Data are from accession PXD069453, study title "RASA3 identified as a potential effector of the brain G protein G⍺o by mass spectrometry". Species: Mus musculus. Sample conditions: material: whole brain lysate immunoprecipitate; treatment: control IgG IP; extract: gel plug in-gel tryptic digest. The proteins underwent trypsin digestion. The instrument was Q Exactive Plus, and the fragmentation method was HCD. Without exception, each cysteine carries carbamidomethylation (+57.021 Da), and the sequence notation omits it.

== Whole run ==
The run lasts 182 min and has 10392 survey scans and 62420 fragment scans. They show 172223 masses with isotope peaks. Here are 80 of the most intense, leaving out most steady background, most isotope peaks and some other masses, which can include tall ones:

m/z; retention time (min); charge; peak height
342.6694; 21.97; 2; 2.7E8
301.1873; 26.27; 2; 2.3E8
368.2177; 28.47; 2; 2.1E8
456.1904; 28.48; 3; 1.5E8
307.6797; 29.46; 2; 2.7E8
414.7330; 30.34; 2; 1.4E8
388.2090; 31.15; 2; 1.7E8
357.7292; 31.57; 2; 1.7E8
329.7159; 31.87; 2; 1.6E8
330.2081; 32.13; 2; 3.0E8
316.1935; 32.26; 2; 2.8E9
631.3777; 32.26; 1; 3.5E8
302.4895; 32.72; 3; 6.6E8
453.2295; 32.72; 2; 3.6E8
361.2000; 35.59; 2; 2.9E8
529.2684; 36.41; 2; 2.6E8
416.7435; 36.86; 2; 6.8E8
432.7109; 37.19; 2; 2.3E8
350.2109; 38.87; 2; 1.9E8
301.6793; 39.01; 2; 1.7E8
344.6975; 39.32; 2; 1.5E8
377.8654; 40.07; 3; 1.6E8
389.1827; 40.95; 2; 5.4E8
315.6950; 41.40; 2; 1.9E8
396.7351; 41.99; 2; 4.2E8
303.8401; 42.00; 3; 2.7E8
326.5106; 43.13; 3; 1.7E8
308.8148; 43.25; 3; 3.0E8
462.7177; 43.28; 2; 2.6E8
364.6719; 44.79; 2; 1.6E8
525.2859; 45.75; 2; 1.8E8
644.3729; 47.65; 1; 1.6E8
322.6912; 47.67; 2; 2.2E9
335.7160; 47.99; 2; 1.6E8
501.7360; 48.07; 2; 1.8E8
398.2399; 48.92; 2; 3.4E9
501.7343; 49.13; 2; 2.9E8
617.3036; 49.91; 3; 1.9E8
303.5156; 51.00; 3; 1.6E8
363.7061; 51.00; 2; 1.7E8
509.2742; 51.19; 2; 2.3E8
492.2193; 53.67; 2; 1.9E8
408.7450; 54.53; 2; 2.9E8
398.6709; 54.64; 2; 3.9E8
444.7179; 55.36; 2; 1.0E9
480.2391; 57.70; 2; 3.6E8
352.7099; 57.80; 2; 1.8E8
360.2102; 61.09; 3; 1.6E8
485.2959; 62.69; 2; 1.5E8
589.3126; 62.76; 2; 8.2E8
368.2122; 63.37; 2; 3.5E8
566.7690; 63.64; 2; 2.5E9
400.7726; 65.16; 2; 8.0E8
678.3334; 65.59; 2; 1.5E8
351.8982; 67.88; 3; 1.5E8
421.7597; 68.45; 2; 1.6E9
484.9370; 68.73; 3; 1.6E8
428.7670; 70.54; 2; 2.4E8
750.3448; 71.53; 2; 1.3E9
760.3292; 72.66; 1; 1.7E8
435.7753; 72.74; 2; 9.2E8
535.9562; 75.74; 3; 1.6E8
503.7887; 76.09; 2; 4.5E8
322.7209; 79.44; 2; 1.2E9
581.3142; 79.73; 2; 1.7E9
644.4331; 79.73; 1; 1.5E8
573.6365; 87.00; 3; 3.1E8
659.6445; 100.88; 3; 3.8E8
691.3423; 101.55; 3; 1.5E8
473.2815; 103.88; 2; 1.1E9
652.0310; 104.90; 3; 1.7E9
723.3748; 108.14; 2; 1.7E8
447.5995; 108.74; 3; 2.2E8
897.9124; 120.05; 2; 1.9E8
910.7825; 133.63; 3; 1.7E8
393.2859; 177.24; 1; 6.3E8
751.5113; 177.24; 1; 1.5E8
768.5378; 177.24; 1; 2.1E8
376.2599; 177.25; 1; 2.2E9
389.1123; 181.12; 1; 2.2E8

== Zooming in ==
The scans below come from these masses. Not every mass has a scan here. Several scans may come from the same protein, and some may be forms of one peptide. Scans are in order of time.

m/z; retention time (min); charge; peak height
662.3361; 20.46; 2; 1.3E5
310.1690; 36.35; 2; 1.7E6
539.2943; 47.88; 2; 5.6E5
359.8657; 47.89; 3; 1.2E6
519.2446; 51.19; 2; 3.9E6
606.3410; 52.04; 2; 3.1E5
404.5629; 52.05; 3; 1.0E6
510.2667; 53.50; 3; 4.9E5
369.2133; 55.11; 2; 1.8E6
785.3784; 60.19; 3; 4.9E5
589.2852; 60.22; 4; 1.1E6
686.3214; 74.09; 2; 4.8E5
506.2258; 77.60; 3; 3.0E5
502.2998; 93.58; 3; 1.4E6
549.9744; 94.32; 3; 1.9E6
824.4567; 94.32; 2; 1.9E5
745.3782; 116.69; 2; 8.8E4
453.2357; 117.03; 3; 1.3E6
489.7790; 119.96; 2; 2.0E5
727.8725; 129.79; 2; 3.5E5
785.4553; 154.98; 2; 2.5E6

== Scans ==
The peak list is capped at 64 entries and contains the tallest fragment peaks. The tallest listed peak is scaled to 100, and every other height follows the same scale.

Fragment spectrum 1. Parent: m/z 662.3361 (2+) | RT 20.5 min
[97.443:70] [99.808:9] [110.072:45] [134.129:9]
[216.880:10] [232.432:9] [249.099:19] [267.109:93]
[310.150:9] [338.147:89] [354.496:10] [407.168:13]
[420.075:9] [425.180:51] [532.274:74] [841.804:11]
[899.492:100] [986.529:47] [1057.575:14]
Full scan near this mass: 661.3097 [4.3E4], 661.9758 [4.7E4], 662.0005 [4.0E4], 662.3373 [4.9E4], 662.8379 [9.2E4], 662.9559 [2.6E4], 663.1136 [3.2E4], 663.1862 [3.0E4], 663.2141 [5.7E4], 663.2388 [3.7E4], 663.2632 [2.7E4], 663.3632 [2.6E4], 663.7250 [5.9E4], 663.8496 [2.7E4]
Peak annotations: {"y5": 532.274, "y9": 899.492, "y10": 986.529, "y11": 1057.575, "b2": 267.109, "b3": 338.147, "b4": 425.180, "b2-H2O": 249.099, "b4-H2O": 407.168, "a3": 310.150, "imm. H": 110.072}
Call: [Acetyl]-SHASPAAKPSNSK
How sure: probable, 90%
Source protein: Peptidyl-prolyl cis-trans isomerase D (Ppid, Q9CR16)

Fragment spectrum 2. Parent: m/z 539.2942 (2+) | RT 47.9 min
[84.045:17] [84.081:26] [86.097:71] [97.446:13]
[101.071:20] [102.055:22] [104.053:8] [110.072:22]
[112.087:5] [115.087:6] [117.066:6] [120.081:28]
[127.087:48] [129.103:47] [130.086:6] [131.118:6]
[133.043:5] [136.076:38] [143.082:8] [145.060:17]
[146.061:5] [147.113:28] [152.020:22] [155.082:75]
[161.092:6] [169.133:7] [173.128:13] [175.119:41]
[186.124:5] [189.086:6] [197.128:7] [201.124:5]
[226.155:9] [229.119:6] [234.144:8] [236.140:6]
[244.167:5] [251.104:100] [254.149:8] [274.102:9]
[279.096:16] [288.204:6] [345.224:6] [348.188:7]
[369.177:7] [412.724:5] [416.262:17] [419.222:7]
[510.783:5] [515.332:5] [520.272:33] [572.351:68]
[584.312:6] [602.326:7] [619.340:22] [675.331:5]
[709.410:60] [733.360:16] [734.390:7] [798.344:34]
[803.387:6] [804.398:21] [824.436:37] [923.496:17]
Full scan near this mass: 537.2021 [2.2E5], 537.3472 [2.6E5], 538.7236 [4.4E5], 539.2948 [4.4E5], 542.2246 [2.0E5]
Peak annotations: {"y1": 175.119, "y2": 288.204, "y3": 416.262, "y4": 515.332, "y5": 572.351, "y6": 709.410, "y7": 824.436, "y7++": 412.724, "y9++": 510.783, "b2": 155.082, "b3": 254.149, "b4": 369.177, "b3-H2O": 236.140, "a2": 127.087, "a3": 226.155, "PV-CO internal": 169.133, "PV internal": 197.128, "imm. Q-NH3": 84.045, "imm. L/I": 86.097, "imm. Q": 101.071, "imm. H": 110.072, "imm. R-NH3": 112.087}
Call: GPVDHGVQIR
How sure: confident, 99%
Source protein: Cingulin (Cgn, P59242)

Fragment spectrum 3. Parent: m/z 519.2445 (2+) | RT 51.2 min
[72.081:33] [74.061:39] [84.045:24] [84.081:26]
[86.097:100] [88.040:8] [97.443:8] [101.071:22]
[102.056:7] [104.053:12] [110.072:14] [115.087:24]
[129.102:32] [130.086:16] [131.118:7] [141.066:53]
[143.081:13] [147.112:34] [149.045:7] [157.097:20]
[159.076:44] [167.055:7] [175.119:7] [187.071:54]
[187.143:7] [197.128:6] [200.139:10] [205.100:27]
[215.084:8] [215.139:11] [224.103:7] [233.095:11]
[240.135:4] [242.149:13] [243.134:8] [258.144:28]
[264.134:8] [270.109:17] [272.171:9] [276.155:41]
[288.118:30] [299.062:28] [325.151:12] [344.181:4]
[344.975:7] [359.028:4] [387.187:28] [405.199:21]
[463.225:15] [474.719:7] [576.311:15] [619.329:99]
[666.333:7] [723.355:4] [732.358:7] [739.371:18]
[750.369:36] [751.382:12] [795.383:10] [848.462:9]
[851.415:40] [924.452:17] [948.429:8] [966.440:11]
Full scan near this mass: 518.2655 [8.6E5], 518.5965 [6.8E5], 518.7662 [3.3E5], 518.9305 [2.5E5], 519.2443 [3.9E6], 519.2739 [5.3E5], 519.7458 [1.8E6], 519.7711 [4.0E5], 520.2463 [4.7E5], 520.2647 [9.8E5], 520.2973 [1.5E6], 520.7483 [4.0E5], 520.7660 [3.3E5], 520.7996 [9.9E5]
Peak annotations: {"y1": 147.112, "y2": 276.155, "y3": 405.199, "y5": 619.329, "y6": 750.369, "y7": 851.415, "y8": 966.440, "b2": 187.071, "b3": 288.118, "y1-H2O": 129.102, "y1-NH3": 130.086, "y2-H2O": 258.144, "y3-H2O": 387.187, "y6-H2O": 732.358, "y8-H2O": 948.429, "y8-H2O++": 474.719, "b3-H2O": 270.109, "a2": 159.076, "TL-CO internal": 187.143, "TL-H2O internal": 197.128, "TM-CO internal": 205.100, "TM-H2O internal": 215.084, "TL internal": 215.139, "TM internal": 233.095, "LE internal": 243.134, "TLE internal": 344.181, "imm. T": 74.061, "imm. E-H2O": 84.045, "imm. K-NH3": 84.081, "imm. L/I": 86.097, "imm. D": 88.040, "imm. E": 102.056, "imm. M": 104.053}
Call: ADTMTLEEK
How sure: confident, 99%
Source protein: Neuronal-specific septin-3 (Septin3, Q9Z1S5)

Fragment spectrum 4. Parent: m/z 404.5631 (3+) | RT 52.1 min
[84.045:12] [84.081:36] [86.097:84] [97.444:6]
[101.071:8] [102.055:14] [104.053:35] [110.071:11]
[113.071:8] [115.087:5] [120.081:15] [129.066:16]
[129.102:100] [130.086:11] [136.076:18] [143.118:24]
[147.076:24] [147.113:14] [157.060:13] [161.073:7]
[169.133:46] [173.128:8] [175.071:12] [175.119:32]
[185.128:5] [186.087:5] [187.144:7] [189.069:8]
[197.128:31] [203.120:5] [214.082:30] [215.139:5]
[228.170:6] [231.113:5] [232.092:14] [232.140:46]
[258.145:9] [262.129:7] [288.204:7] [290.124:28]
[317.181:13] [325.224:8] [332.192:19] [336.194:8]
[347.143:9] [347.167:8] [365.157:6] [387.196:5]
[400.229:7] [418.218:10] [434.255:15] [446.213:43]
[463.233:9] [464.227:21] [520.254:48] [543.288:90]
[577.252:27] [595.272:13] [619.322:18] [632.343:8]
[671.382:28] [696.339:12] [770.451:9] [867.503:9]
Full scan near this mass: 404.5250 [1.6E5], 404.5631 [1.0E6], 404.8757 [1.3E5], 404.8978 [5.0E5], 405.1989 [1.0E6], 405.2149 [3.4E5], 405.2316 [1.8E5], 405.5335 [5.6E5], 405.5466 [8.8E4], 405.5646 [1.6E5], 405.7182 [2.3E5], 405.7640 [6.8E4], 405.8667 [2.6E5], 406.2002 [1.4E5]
Peak annotations: {"y1": 175.119, "y2": 232.140, "y3": 347.167, "y5": 543.288, "y6": 671.382, "y6++": 336.194, "y7": 770.451, "y8": 867.503, "y8++": 434.255, "b2": 175.071, "b3": 232.092, "b2-H2O": 157.060, "b3-H2O": 214.082, "a2": 147.076, "SGI internal": 258.145, "PVK internal": 325.224, "imm. K-NH3": 84.081, "imm. L/I": 86.097}
Call: SSGIPVKPVN[Deamidated]GR
How sure: confident, 99%
Source protein: Neuron navigator 1 (Nav1, Q8CH77)

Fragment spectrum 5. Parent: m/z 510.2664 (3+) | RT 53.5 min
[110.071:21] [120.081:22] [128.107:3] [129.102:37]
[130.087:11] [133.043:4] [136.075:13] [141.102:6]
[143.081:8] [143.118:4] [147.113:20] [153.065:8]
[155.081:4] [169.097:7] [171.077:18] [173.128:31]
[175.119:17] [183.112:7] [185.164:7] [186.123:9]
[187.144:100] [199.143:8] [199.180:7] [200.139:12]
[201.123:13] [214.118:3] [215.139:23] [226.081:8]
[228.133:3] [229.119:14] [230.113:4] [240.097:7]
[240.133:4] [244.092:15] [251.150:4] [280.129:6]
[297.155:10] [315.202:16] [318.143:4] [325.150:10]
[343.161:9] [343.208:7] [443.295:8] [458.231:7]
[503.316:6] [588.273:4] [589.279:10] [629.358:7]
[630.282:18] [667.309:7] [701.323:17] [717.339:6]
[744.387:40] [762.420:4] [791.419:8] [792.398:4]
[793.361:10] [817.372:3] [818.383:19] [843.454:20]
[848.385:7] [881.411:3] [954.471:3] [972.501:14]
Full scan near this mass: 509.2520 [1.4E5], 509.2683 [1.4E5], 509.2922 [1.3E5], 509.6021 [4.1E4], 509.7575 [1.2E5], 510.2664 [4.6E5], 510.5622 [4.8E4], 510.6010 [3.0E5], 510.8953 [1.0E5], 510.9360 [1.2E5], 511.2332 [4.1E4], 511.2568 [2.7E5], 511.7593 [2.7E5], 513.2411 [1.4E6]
Peak annotations: {"y1": 147.113, "y3": 315.202, "y4": 443.295, "y6": 629.358, "y7": 744.387, "y8": 843.454, "y9": 972.501, "b2": 215.139, "y1-H2O": 129.102, "y1-NH3": 130.087, "y2-H2O": 200.139, "y2-NH3": 201.123, "a2": 187.144, "ENV-H2O internal": 325.150, "ENV internal": 343.161}
Call: TLENVEVN[Deamidated]GEKPAK
How sure: confident, 99%
Source protein: Peptidyl-prolyl cis-trans isomerase D (Ppid, Q9CR16)

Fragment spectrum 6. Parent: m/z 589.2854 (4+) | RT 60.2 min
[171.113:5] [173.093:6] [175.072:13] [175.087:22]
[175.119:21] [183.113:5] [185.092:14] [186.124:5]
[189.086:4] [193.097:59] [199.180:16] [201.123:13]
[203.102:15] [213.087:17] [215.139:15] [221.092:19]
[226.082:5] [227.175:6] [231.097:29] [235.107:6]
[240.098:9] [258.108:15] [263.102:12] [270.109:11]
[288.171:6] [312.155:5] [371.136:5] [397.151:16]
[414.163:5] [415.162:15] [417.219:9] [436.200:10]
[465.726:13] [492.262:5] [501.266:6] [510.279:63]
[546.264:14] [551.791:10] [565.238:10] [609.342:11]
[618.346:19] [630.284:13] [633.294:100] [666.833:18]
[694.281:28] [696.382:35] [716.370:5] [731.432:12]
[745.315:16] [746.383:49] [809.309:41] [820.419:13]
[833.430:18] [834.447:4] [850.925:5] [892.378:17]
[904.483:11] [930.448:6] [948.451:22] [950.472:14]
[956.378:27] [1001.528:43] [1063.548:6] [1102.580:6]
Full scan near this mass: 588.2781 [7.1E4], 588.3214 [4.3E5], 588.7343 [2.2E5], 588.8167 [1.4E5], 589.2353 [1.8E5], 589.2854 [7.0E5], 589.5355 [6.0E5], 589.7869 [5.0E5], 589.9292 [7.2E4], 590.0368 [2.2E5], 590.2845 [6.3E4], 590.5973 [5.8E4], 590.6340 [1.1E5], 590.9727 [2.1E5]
Peak annotations: {"y1": 175.119, "y4": 510.279, "y5": 609.342, "y6": 696.382, "y7": 833.430, "y7++": 417.219, "y8": 904.483, "y9": 1001.528, "y9++": 501.266, "y10": 1102.580, "y10++": 551.791, "y12++": 666.833, "y13++": 716.370, "b2": 175.072, "y4-H2O": 492.262, "y16-H2O++": 850.925, "b3-H2O": 258.108}
Call: SSTSSSVGTEVTETPAHSVPHTR
How sure: confident, 99%
Source protein: Neuron navigator 1 (Nav1, Q8CH77)

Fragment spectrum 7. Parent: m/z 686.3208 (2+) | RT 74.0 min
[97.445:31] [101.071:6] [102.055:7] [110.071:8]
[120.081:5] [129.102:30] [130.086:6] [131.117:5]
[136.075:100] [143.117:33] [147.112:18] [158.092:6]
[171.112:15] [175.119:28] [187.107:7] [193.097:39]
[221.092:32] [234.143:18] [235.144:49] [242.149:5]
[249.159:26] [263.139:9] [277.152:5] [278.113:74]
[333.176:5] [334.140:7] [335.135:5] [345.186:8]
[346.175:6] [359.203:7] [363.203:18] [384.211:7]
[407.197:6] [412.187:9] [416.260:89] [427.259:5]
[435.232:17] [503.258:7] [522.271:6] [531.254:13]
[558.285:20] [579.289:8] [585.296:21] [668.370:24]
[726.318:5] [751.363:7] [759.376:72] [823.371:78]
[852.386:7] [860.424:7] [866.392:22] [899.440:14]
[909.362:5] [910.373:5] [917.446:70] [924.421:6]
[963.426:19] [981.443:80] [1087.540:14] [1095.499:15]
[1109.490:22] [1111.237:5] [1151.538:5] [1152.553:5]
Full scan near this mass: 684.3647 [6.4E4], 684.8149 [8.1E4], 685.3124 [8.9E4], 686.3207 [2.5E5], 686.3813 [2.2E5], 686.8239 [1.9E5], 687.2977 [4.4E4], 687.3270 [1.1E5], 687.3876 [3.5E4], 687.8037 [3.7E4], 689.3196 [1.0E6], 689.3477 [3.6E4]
Peak annotations: {"y1": 175.119, "y3": 435.232, "y4": 522.271, "y5": 579.289, "y6": 726.318, "y7": 823.371, "y7++": 412.187, "y8": 924.421, "y9": 981.443, "y11": 1151.538, "b2": 221.092, "b3": 278.113, "y1-NH3": 158.092, "y7-CH4SO": 759.376, "y8-CH4SO": 860.424, "y9-CH4SO": 917.446, "y9-H2O": 963.426, "b6-H2O": 531.254, "a2": 193.097, "GI-CO internal": 143.117, "GI internal": 171.112, "imm. Y": 136.075}
Call: GYGIGTPM[Oxidation]GSPYR
How sure: confident, 99%
Source protein: Glutamate receptor ionotropic, kainate 3 (Grik3, B1AS29)

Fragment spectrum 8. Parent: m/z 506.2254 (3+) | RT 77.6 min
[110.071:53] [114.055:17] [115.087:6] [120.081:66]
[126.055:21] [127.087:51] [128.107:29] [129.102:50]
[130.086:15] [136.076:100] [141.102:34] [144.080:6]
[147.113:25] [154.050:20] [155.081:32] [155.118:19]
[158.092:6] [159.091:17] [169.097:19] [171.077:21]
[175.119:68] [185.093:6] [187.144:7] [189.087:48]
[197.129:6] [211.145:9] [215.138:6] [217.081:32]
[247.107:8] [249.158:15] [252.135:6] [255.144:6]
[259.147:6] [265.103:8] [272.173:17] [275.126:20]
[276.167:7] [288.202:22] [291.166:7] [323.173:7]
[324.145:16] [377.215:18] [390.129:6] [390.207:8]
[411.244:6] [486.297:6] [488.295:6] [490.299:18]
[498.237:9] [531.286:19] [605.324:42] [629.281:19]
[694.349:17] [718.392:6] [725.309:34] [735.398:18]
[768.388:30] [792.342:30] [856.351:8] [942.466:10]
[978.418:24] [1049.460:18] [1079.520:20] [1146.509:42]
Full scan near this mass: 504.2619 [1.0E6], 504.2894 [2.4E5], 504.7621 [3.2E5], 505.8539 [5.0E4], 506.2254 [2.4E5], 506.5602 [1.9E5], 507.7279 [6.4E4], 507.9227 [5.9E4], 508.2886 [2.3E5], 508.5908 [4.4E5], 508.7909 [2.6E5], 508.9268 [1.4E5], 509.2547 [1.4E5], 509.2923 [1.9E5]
Peak annotations: {"y1": 175.119, "y4": 498.237, "y5": 629.281, "y6": 792.342, "y7": 978.418, "y8": 1049.460, "y9": 1146.509, "b2": 217.081, "y1-NH3": 158.092, "a2": 189.087, "GPP internal": 252.135, "GPPA internal": 323.173, "imm. H": 110.071, "imm. Y": 136.076, "imm. W": 159.091}
Call: SEGPPAWYMHGER
How sure: confident, 99%
Source protein: Neuron navigator 1 (Nav1, Q8CH77)

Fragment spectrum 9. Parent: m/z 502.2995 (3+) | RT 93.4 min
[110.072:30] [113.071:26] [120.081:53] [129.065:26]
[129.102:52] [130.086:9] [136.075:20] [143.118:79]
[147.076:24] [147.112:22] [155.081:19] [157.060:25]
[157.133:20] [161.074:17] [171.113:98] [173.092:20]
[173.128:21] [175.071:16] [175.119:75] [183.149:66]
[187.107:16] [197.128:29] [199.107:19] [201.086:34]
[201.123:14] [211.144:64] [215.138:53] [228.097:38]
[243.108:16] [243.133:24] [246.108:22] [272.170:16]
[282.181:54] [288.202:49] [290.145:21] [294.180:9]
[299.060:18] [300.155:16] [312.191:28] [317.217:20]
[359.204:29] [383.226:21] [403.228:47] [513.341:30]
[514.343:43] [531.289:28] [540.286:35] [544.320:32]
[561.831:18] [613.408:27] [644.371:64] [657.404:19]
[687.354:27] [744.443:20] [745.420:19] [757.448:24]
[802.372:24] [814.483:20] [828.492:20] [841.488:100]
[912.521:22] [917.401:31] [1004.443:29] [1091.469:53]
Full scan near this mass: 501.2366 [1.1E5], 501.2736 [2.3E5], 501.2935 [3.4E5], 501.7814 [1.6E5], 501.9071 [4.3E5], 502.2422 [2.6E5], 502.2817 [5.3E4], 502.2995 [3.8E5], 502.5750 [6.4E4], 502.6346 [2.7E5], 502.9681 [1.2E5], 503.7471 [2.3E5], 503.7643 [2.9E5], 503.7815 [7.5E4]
Peak annotations: {"y1": 175.119, "y3": 359.204, "y5": 544.320, "y6": 657.404, "y7": 744.443, "y8": 841.488, "y9": 912.521, "y11++": 561.831, "b2": 199.107, "b3": 312.191, "b4": 383.226, "b3-H2O": 294.180, "a2": 171.113, "PLA internal": 282.181}
Call: TPLAPLAPSLGKPSR
How sure: confident, 99%
Source protein: Neuron navigator 1 (Nav1, Q8CH77)
Likely interfering peptide: VAELSSDDFHLDR/3 at m/z 501.91, with y2 290.145, b3 300.155, y3 403.228, y4 540.286, y5 687.354, y8 1004.443, y9 1091.469

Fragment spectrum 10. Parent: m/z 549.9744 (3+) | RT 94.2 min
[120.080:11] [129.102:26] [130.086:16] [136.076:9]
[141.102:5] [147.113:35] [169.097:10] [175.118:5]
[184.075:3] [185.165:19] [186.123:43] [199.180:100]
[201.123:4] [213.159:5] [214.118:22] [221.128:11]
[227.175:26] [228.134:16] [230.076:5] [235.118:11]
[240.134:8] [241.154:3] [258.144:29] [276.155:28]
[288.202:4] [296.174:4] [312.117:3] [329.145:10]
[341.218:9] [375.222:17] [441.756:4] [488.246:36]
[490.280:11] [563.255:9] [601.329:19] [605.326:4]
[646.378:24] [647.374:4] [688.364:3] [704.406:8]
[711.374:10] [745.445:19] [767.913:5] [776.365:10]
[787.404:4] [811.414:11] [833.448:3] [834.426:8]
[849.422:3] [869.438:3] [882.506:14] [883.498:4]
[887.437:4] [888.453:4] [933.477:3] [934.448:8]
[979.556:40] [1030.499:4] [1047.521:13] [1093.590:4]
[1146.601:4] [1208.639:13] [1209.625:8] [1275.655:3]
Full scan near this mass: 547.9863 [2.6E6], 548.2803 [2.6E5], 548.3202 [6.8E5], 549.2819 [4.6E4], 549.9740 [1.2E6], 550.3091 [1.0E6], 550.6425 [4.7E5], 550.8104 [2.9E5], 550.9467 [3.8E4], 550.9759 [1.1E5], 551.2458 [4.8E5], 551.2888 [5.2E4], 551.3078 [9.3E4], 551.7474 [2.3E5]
Peak annotations: {"y1": 147.113, "y2": 276.155, "y3": 375.222, "y6": 646.378, "y7": 745.445, "y8": 882.506, "y8++": 441.756, "y9": 979.556, "y9++": 490.280, "y10": 1093.590, "y11": 1208.639, "y13++": 711.374, "y14++": 767.913, "b2": 227.175, "b3": 341.218, "y1-H2O": 129.102, "y1-NH3": 130.086, "y2-H2O": 258.144, "a2": 199.180, "IV-CO internal": 185.165, "NV-CO internal": 186.123, "IV internal": 213.159, "NV internal": 214.118, "LN internal": 228.134, "DN internal": 230.076, "PH internal": 235.118, "NVD internal": 329.145}
Call: ILNVDNPHVSAIVEK
How sure: confident, 99%
Source protein: Glutamate receptor ionotropic, kainate 3 (Grik3, B1AS29)

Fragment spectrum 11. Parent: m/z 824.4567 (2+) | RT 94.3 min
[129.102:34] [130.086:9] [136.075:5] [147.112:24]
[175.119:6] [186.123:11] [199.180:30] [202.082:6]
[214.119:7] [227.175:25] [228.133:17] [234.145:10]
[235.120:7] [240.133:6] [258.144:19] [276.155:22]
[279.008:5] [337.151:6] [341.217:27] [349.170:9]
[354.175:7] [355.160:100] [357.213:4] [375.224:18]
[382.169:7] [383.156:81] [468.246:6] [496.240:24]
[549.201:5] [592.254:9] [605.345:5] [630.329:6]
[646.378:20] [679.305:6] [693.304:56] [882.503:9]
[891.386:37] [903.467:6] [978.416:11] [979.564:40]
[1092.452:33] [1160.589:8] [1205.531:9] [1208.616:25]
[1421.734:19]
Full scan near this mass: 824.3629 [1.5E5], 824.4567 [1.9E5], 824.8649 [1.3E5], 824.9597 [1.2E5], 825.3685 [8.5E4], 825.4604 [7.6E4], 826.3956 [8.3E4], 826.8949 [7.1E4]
The same neutral mass as scan 10, in a different charge state and at about the same time. Shared peaks include that scan's b3, y1, y2, y3, y6, y8, y9 and y11.
Peak annotations: {"y1": 147.112, "y2": 276.155, "y3": 375.224, "y6": 646.378, "y8": 882.503, "y9": 979.564, "y11": 1208.616, "y13": 1421.734, "b2": 227.175, "b3": 341.217, "b8": 903.467, "b11": 1160.589, "y1-H2O": 129.102, "y1-NH3": 130.086, "y2-H2O": 258.144, "y3-H2O": 357.213, "a2": 199.180}
Call: ILNVDNPHVSAIVEK
How sure: confident, 99%
Source protein: Glutamate receptor ionotropic, kainate 3 (Grik3, B1AS29)

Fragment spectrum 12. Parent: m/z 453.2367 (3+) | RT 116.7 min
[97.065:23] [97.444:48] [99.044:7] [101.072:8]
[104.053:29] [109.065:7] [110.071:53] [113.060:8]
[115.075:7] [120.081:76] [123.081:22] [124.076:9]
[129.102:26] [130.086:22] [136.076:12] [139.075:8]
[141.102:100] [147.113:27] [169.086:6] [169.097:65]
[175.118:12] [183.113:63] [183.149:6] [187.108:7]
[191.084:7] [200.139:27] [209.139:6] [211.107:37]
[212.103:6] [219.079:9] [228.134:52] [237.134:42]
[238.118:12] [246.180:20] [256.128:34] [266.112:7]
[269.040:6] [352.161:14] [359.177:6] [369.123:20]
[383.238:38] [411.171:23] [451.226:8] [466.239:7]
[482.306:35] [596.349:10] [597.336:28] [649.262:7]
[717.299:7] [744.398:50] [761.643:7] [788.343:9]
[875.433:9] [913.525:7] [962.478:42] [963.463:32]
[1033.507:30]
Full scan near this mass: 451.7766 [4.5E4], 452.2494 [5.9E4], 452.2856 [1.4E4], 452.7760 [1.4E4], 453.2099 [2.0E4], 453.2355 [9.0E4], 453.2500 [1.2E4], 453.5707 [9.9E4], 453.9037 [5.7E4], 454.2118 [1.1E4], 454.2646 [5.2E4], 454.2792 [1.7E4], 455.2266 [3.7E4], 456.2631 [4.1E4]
Peak annotations: {"y1": 147.113, "y2": 246.180, "y3": 383.238, "y4": 482.306, "y5": 597.336, "y6": 744.398, "y7": 875.433, "y8": 962.478, "y9": 1033.507, "b2": 228.134, "y1-H2O": 129.102, "y1-NH3": 130.086, "b2-NH3": 211.107, "a2": 200.139, "PA-CO internal": 141.102, "PA internal": 169.097, "SM-CO internal": 191.084, "VH-CO internal": 209.139, "NP internal": 212.103, "SM internal": 219.079, "VH internal": 237.134, "PAS-H2O internal": 238.118, "PAS internal": 256.128, "DVH internal": 352.161, "DVHV internal": 451.226, "PASMFD internal": 649.262, "imm. M": 104.053, "imm. H": 110.071, "imm. F": 120.081}
Call: INPASMFDVHVK
How sure: confident, 99%
Source protein: Glycogen phosphorylase, brain form (Pygb, Q8CI94)

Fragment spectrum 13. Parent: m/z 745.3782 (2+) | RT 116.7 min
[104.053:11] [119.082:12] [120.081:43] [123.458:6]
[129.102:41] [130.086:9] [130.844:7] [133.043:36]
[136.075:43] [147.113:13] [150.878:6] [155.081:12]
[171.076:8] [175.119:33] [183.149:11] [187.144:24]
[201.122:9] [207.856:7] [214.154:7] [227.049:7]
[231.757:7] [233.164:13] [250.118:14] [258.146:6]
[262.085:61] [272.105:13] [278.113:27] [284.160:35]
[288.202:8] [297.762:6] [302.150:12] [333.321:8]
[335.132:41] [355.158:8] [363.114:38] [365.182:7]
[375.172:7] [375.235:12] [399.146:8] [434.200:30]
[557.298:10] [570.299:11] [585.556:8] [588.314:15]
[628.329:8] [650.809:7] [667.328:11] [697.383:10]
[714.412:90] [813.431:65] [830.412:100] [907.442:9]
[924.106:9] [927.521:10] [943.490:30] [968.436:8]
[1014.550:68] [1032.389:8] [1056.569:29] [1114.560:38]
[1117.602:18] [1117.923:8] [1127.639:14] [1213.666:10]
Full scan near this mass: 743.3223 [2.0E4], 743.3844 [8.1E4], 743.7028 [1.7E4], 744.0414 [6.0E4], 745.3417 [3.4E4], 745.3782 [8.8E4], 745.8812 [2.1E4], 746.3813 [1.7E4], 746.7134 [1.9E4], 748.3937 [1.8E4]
Peak annotations: {"y1": 175.119, "y2": 288.202, "y3": 375.235, "y6": 714.412, "y8": 927.521, "y9": 1014.550, "y10": 1127.639, "b3": 363.114, "y6-NH3": 697.383, "imm. M": 104.053, "imm. C(cam)": 133.043}
Call: MACLSNVPIESLR
How sure: confident, 99%
Source protein: HECT domain E3 ubiquitin protein ligase 4 (Hectd4, E9Q2E4)

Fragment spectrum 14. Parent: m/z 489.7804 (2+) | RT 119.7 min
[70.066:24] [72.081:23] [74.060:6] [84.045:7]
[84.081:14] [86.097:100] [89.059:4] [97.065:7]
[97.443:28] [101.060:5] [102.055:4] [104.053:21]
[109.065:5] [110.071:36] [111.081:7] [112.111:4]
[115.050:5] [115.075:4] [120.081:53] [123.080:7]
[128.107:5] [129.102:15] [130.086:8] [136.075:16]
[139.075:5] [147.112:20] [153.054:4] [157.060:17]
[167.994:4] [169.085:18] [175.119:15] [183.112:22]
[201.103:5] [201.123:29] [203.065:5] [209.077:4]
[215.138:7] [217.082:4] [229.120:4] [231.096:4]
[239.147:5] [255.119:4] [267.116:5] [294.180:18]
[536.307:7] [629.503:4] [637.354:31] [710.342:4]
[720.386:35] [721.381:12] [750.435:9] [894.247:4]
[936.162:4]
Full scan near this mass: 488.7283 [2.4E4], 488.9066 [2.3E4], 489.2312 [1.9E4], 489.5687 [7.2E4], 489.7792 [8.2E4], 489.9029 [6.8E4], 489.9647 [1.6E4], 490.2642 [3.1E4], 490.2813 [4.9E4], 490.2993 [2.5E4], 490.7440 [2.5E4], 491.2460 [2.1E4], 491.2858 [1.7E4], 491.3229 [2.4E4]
Peak annotations: {"y1": 147.112, "y2": 294.180, "y4": 536.307, "y5": 637.354, "y6": 750.435, "b2": 229.120, "y1-H2O": 129.102, "y1-NH3": 130.086, "a1": 102.055, "a2": 201.123, "LT internal": 215.138, "TE internal": 231.096, "imm. V": 72.081, "imm. T": 74.060, "imm. E-H2O": 84.045, "imm. K-NH3": 84.081, "imm. L/I": 86.097, "imm. F": 120.081}
Call: EVLTEIFK
How sure: likely, 75%
Source protein: HECT domain E3 ubiquitin protein ligase 4 (Hectd4, E9Q2E4), if the peptide is right

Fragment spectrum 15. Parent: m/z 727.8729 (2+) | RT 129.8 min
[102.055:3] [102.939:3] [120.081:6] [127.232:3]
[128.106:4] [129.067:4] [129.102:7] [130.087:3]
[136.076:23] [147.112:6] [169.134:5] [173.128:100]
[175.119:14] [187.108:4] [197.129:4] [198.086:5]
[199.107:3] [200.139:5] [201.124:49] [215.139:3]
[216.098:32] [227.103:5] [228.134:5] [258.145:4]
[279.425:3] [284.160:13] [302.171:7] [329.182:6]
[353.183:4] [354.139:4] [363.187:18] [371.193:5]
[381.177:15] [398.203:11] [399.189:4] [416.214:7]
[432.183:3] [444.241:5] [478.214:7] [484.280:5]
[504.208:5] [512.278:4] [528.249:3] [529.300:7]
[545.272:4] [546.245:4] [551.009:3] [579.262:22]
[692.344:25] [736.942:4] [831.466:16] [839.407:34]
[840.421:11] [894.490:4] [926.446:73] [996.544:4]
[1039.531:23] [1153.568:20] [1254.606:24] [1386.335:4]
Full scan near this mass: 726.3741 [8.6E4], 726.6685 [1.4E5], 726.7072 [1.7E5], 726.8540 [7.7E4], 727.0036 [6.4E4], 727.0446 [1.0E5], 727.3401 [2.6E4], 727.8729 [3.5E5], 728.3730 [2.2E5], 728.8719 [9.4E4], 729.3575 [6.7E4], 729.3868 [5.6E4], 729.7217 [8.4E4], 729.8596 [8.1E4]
Peak annotations: {"y1": 147.112, "y3": 363.187, "y4": 478.214, "y5": 579.262, "y6": 692.344, "y7": 839.407, "y8": 926.446, "y9": 1039.531, "y10": 1153.568, "b2": 201.124, "b3": 302.171, "b4": 416.214, "b5": 529.300, "y1-H2O": 129.102, "y1-NH3": 130.087, "y2-H2O": 258.145, "b3-H2O": 284.160, "b4-H2O": 398.203, "b4-NH3": 399.189, "a2": 173.128, "LT-H2O internal": 197.129, "TN-H2O internal": 198.086, "NL-CO internal": 200.139, "LT internal": 215.139, "TN internal": 216.098, "NL internal": 228.134, "LTN internal": 329.182, "imm. E": 102.055, "imm. F": 120.081}
Call: SLTNLSFLTDSEK
How sure: confident, 99%
Source protein: Neuron navigator 1 (Nav1, Q8CH77)

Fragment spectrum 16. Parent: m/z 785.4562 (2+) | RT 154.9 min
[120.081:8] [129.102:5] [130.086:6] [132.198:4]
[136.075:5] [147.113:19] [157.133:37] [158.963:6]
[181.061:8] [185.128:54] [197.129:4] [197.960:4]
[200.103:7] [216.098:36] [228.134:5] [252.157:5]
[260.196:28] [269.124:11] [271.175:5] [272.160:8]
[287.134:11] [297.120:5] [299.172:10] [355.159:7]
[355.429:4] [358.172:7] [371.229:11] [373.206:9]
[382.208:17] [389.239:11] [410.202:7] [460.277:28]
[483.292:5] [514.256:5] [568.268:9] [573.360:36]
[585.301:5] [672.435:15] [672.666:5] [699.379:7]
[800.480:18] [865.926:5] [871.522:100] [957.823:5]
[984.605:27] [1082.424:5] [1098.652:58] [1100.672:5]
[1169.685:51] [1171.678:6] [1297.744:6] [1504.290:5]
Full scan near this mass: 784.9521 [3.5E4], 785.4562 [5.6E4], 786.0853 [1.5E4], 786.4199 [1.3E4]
Peak annotations: {"y1": 147.113, "y2": 260.196, "y3": 389.239, "y4": 460.277, "y5": 573.360, "y6": 672.435, "y7": 800.480, "y8": 871.522, "y9": 984.605, "y10": 1098.652, "y11": 1169.685, "y12": 1297.744, "b2": 185.128, "b3": 272.160, "b6": 585.301, "y1-H2O": 129.102, "y1-NH3": 130.086, "y3-H2O": 371.229, "b4-H2O": 382.208, "b6-NH3": 568.268, "a2": 157.133, "QA internal": 200.103, "SQ internal": 216.098, "NI internal": 228.134, "ASQ-H2O internal": 269.124, "ASQ internal": 287.134, "ANI internal": 299.172, "ASQA internal": 358.172}
Call: LASQANIAQVLAELK as its M+1 isotope
How sure: probable, 90%
Source protein: AP-2 complex subunit beta (Ap2b1, Q9DBG3) (or a close relative)

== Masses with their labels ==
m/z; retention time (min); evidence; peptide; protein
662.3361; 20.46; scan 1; [Acetyl]-SHASPAAKPSNSK; Ppid
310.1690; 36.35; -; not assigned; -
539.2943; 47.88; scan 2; GPVDHGVQIR; Cgn
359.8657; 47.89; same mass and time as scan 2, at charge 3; GPVDHGVQIR; Cgn
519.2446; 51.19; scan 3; ADTMTLEEK; Septin3
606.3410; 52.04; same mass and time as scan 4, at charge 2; SSGIPVKPVN[Deamidated]GR; Nav1
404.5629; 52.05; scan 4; SSGIPVKPVN[Deamidated]GR; Nav1
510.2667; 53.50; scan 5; TLENVEVN[Deamidated]GEKPAK; Ppid
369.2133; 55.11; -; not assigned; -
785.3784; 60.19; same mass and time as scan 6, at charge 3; SSTSSSVGTEVTETPAHSVPHTR; Nav1
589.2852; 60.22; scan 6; SSTSSSVGTEVTETPAHSVPHTR; Nav1
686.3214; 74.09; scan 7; GYGIGTPM[Oxidation]GSPYR; Grik3
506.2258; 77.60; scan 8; SEGPPAWYMHGER; Nav1
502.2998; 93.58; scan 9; TPLAPLAPSLGKPSR; Nav1
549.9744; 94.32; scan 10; ILNVDNPHVSAIVEK; Grik3
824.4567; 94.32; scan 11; ILNVDNPHVSAIVEK; Grik3
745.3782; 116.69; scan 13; MACLSNVPIESLR; Hectd4
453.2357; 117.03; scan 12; INPASMFDVHVK; Pygb
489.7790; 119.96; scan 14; EVLTEIFK (uncertain); Hectd4, if the peptide is right
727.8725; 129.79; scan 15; SLTNLSFLTDSEK; Nav1
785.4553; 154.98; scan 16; LASQANIAQVLAELK as its M+1 isotope; Ap2b1 (or a close relative)

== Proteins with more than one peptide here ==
- Scans 1 and 5: 2 peptides of Peptidyl-prolyl cis-trans isomerase D (Ppid, Q9CR16). These scans cover residues 2-14 and 161-174 of its 370 residues.
- Scans 4, 6, 8, 9 and 15: 5 peptides of Neuron navigator 1 (Nav1, Q8CH77). These scans cover residues 93-105, 162-176, 342-354, 637-648 and 1268-1290 of its 1875 residues.
- Scans 7, 10 and 11: 2 peptides of Glutamate receptor ionotropic, kainate 3 (Grik3, B1AS29). These scans cover residues 284-298 and 764-776 of its 919 residues.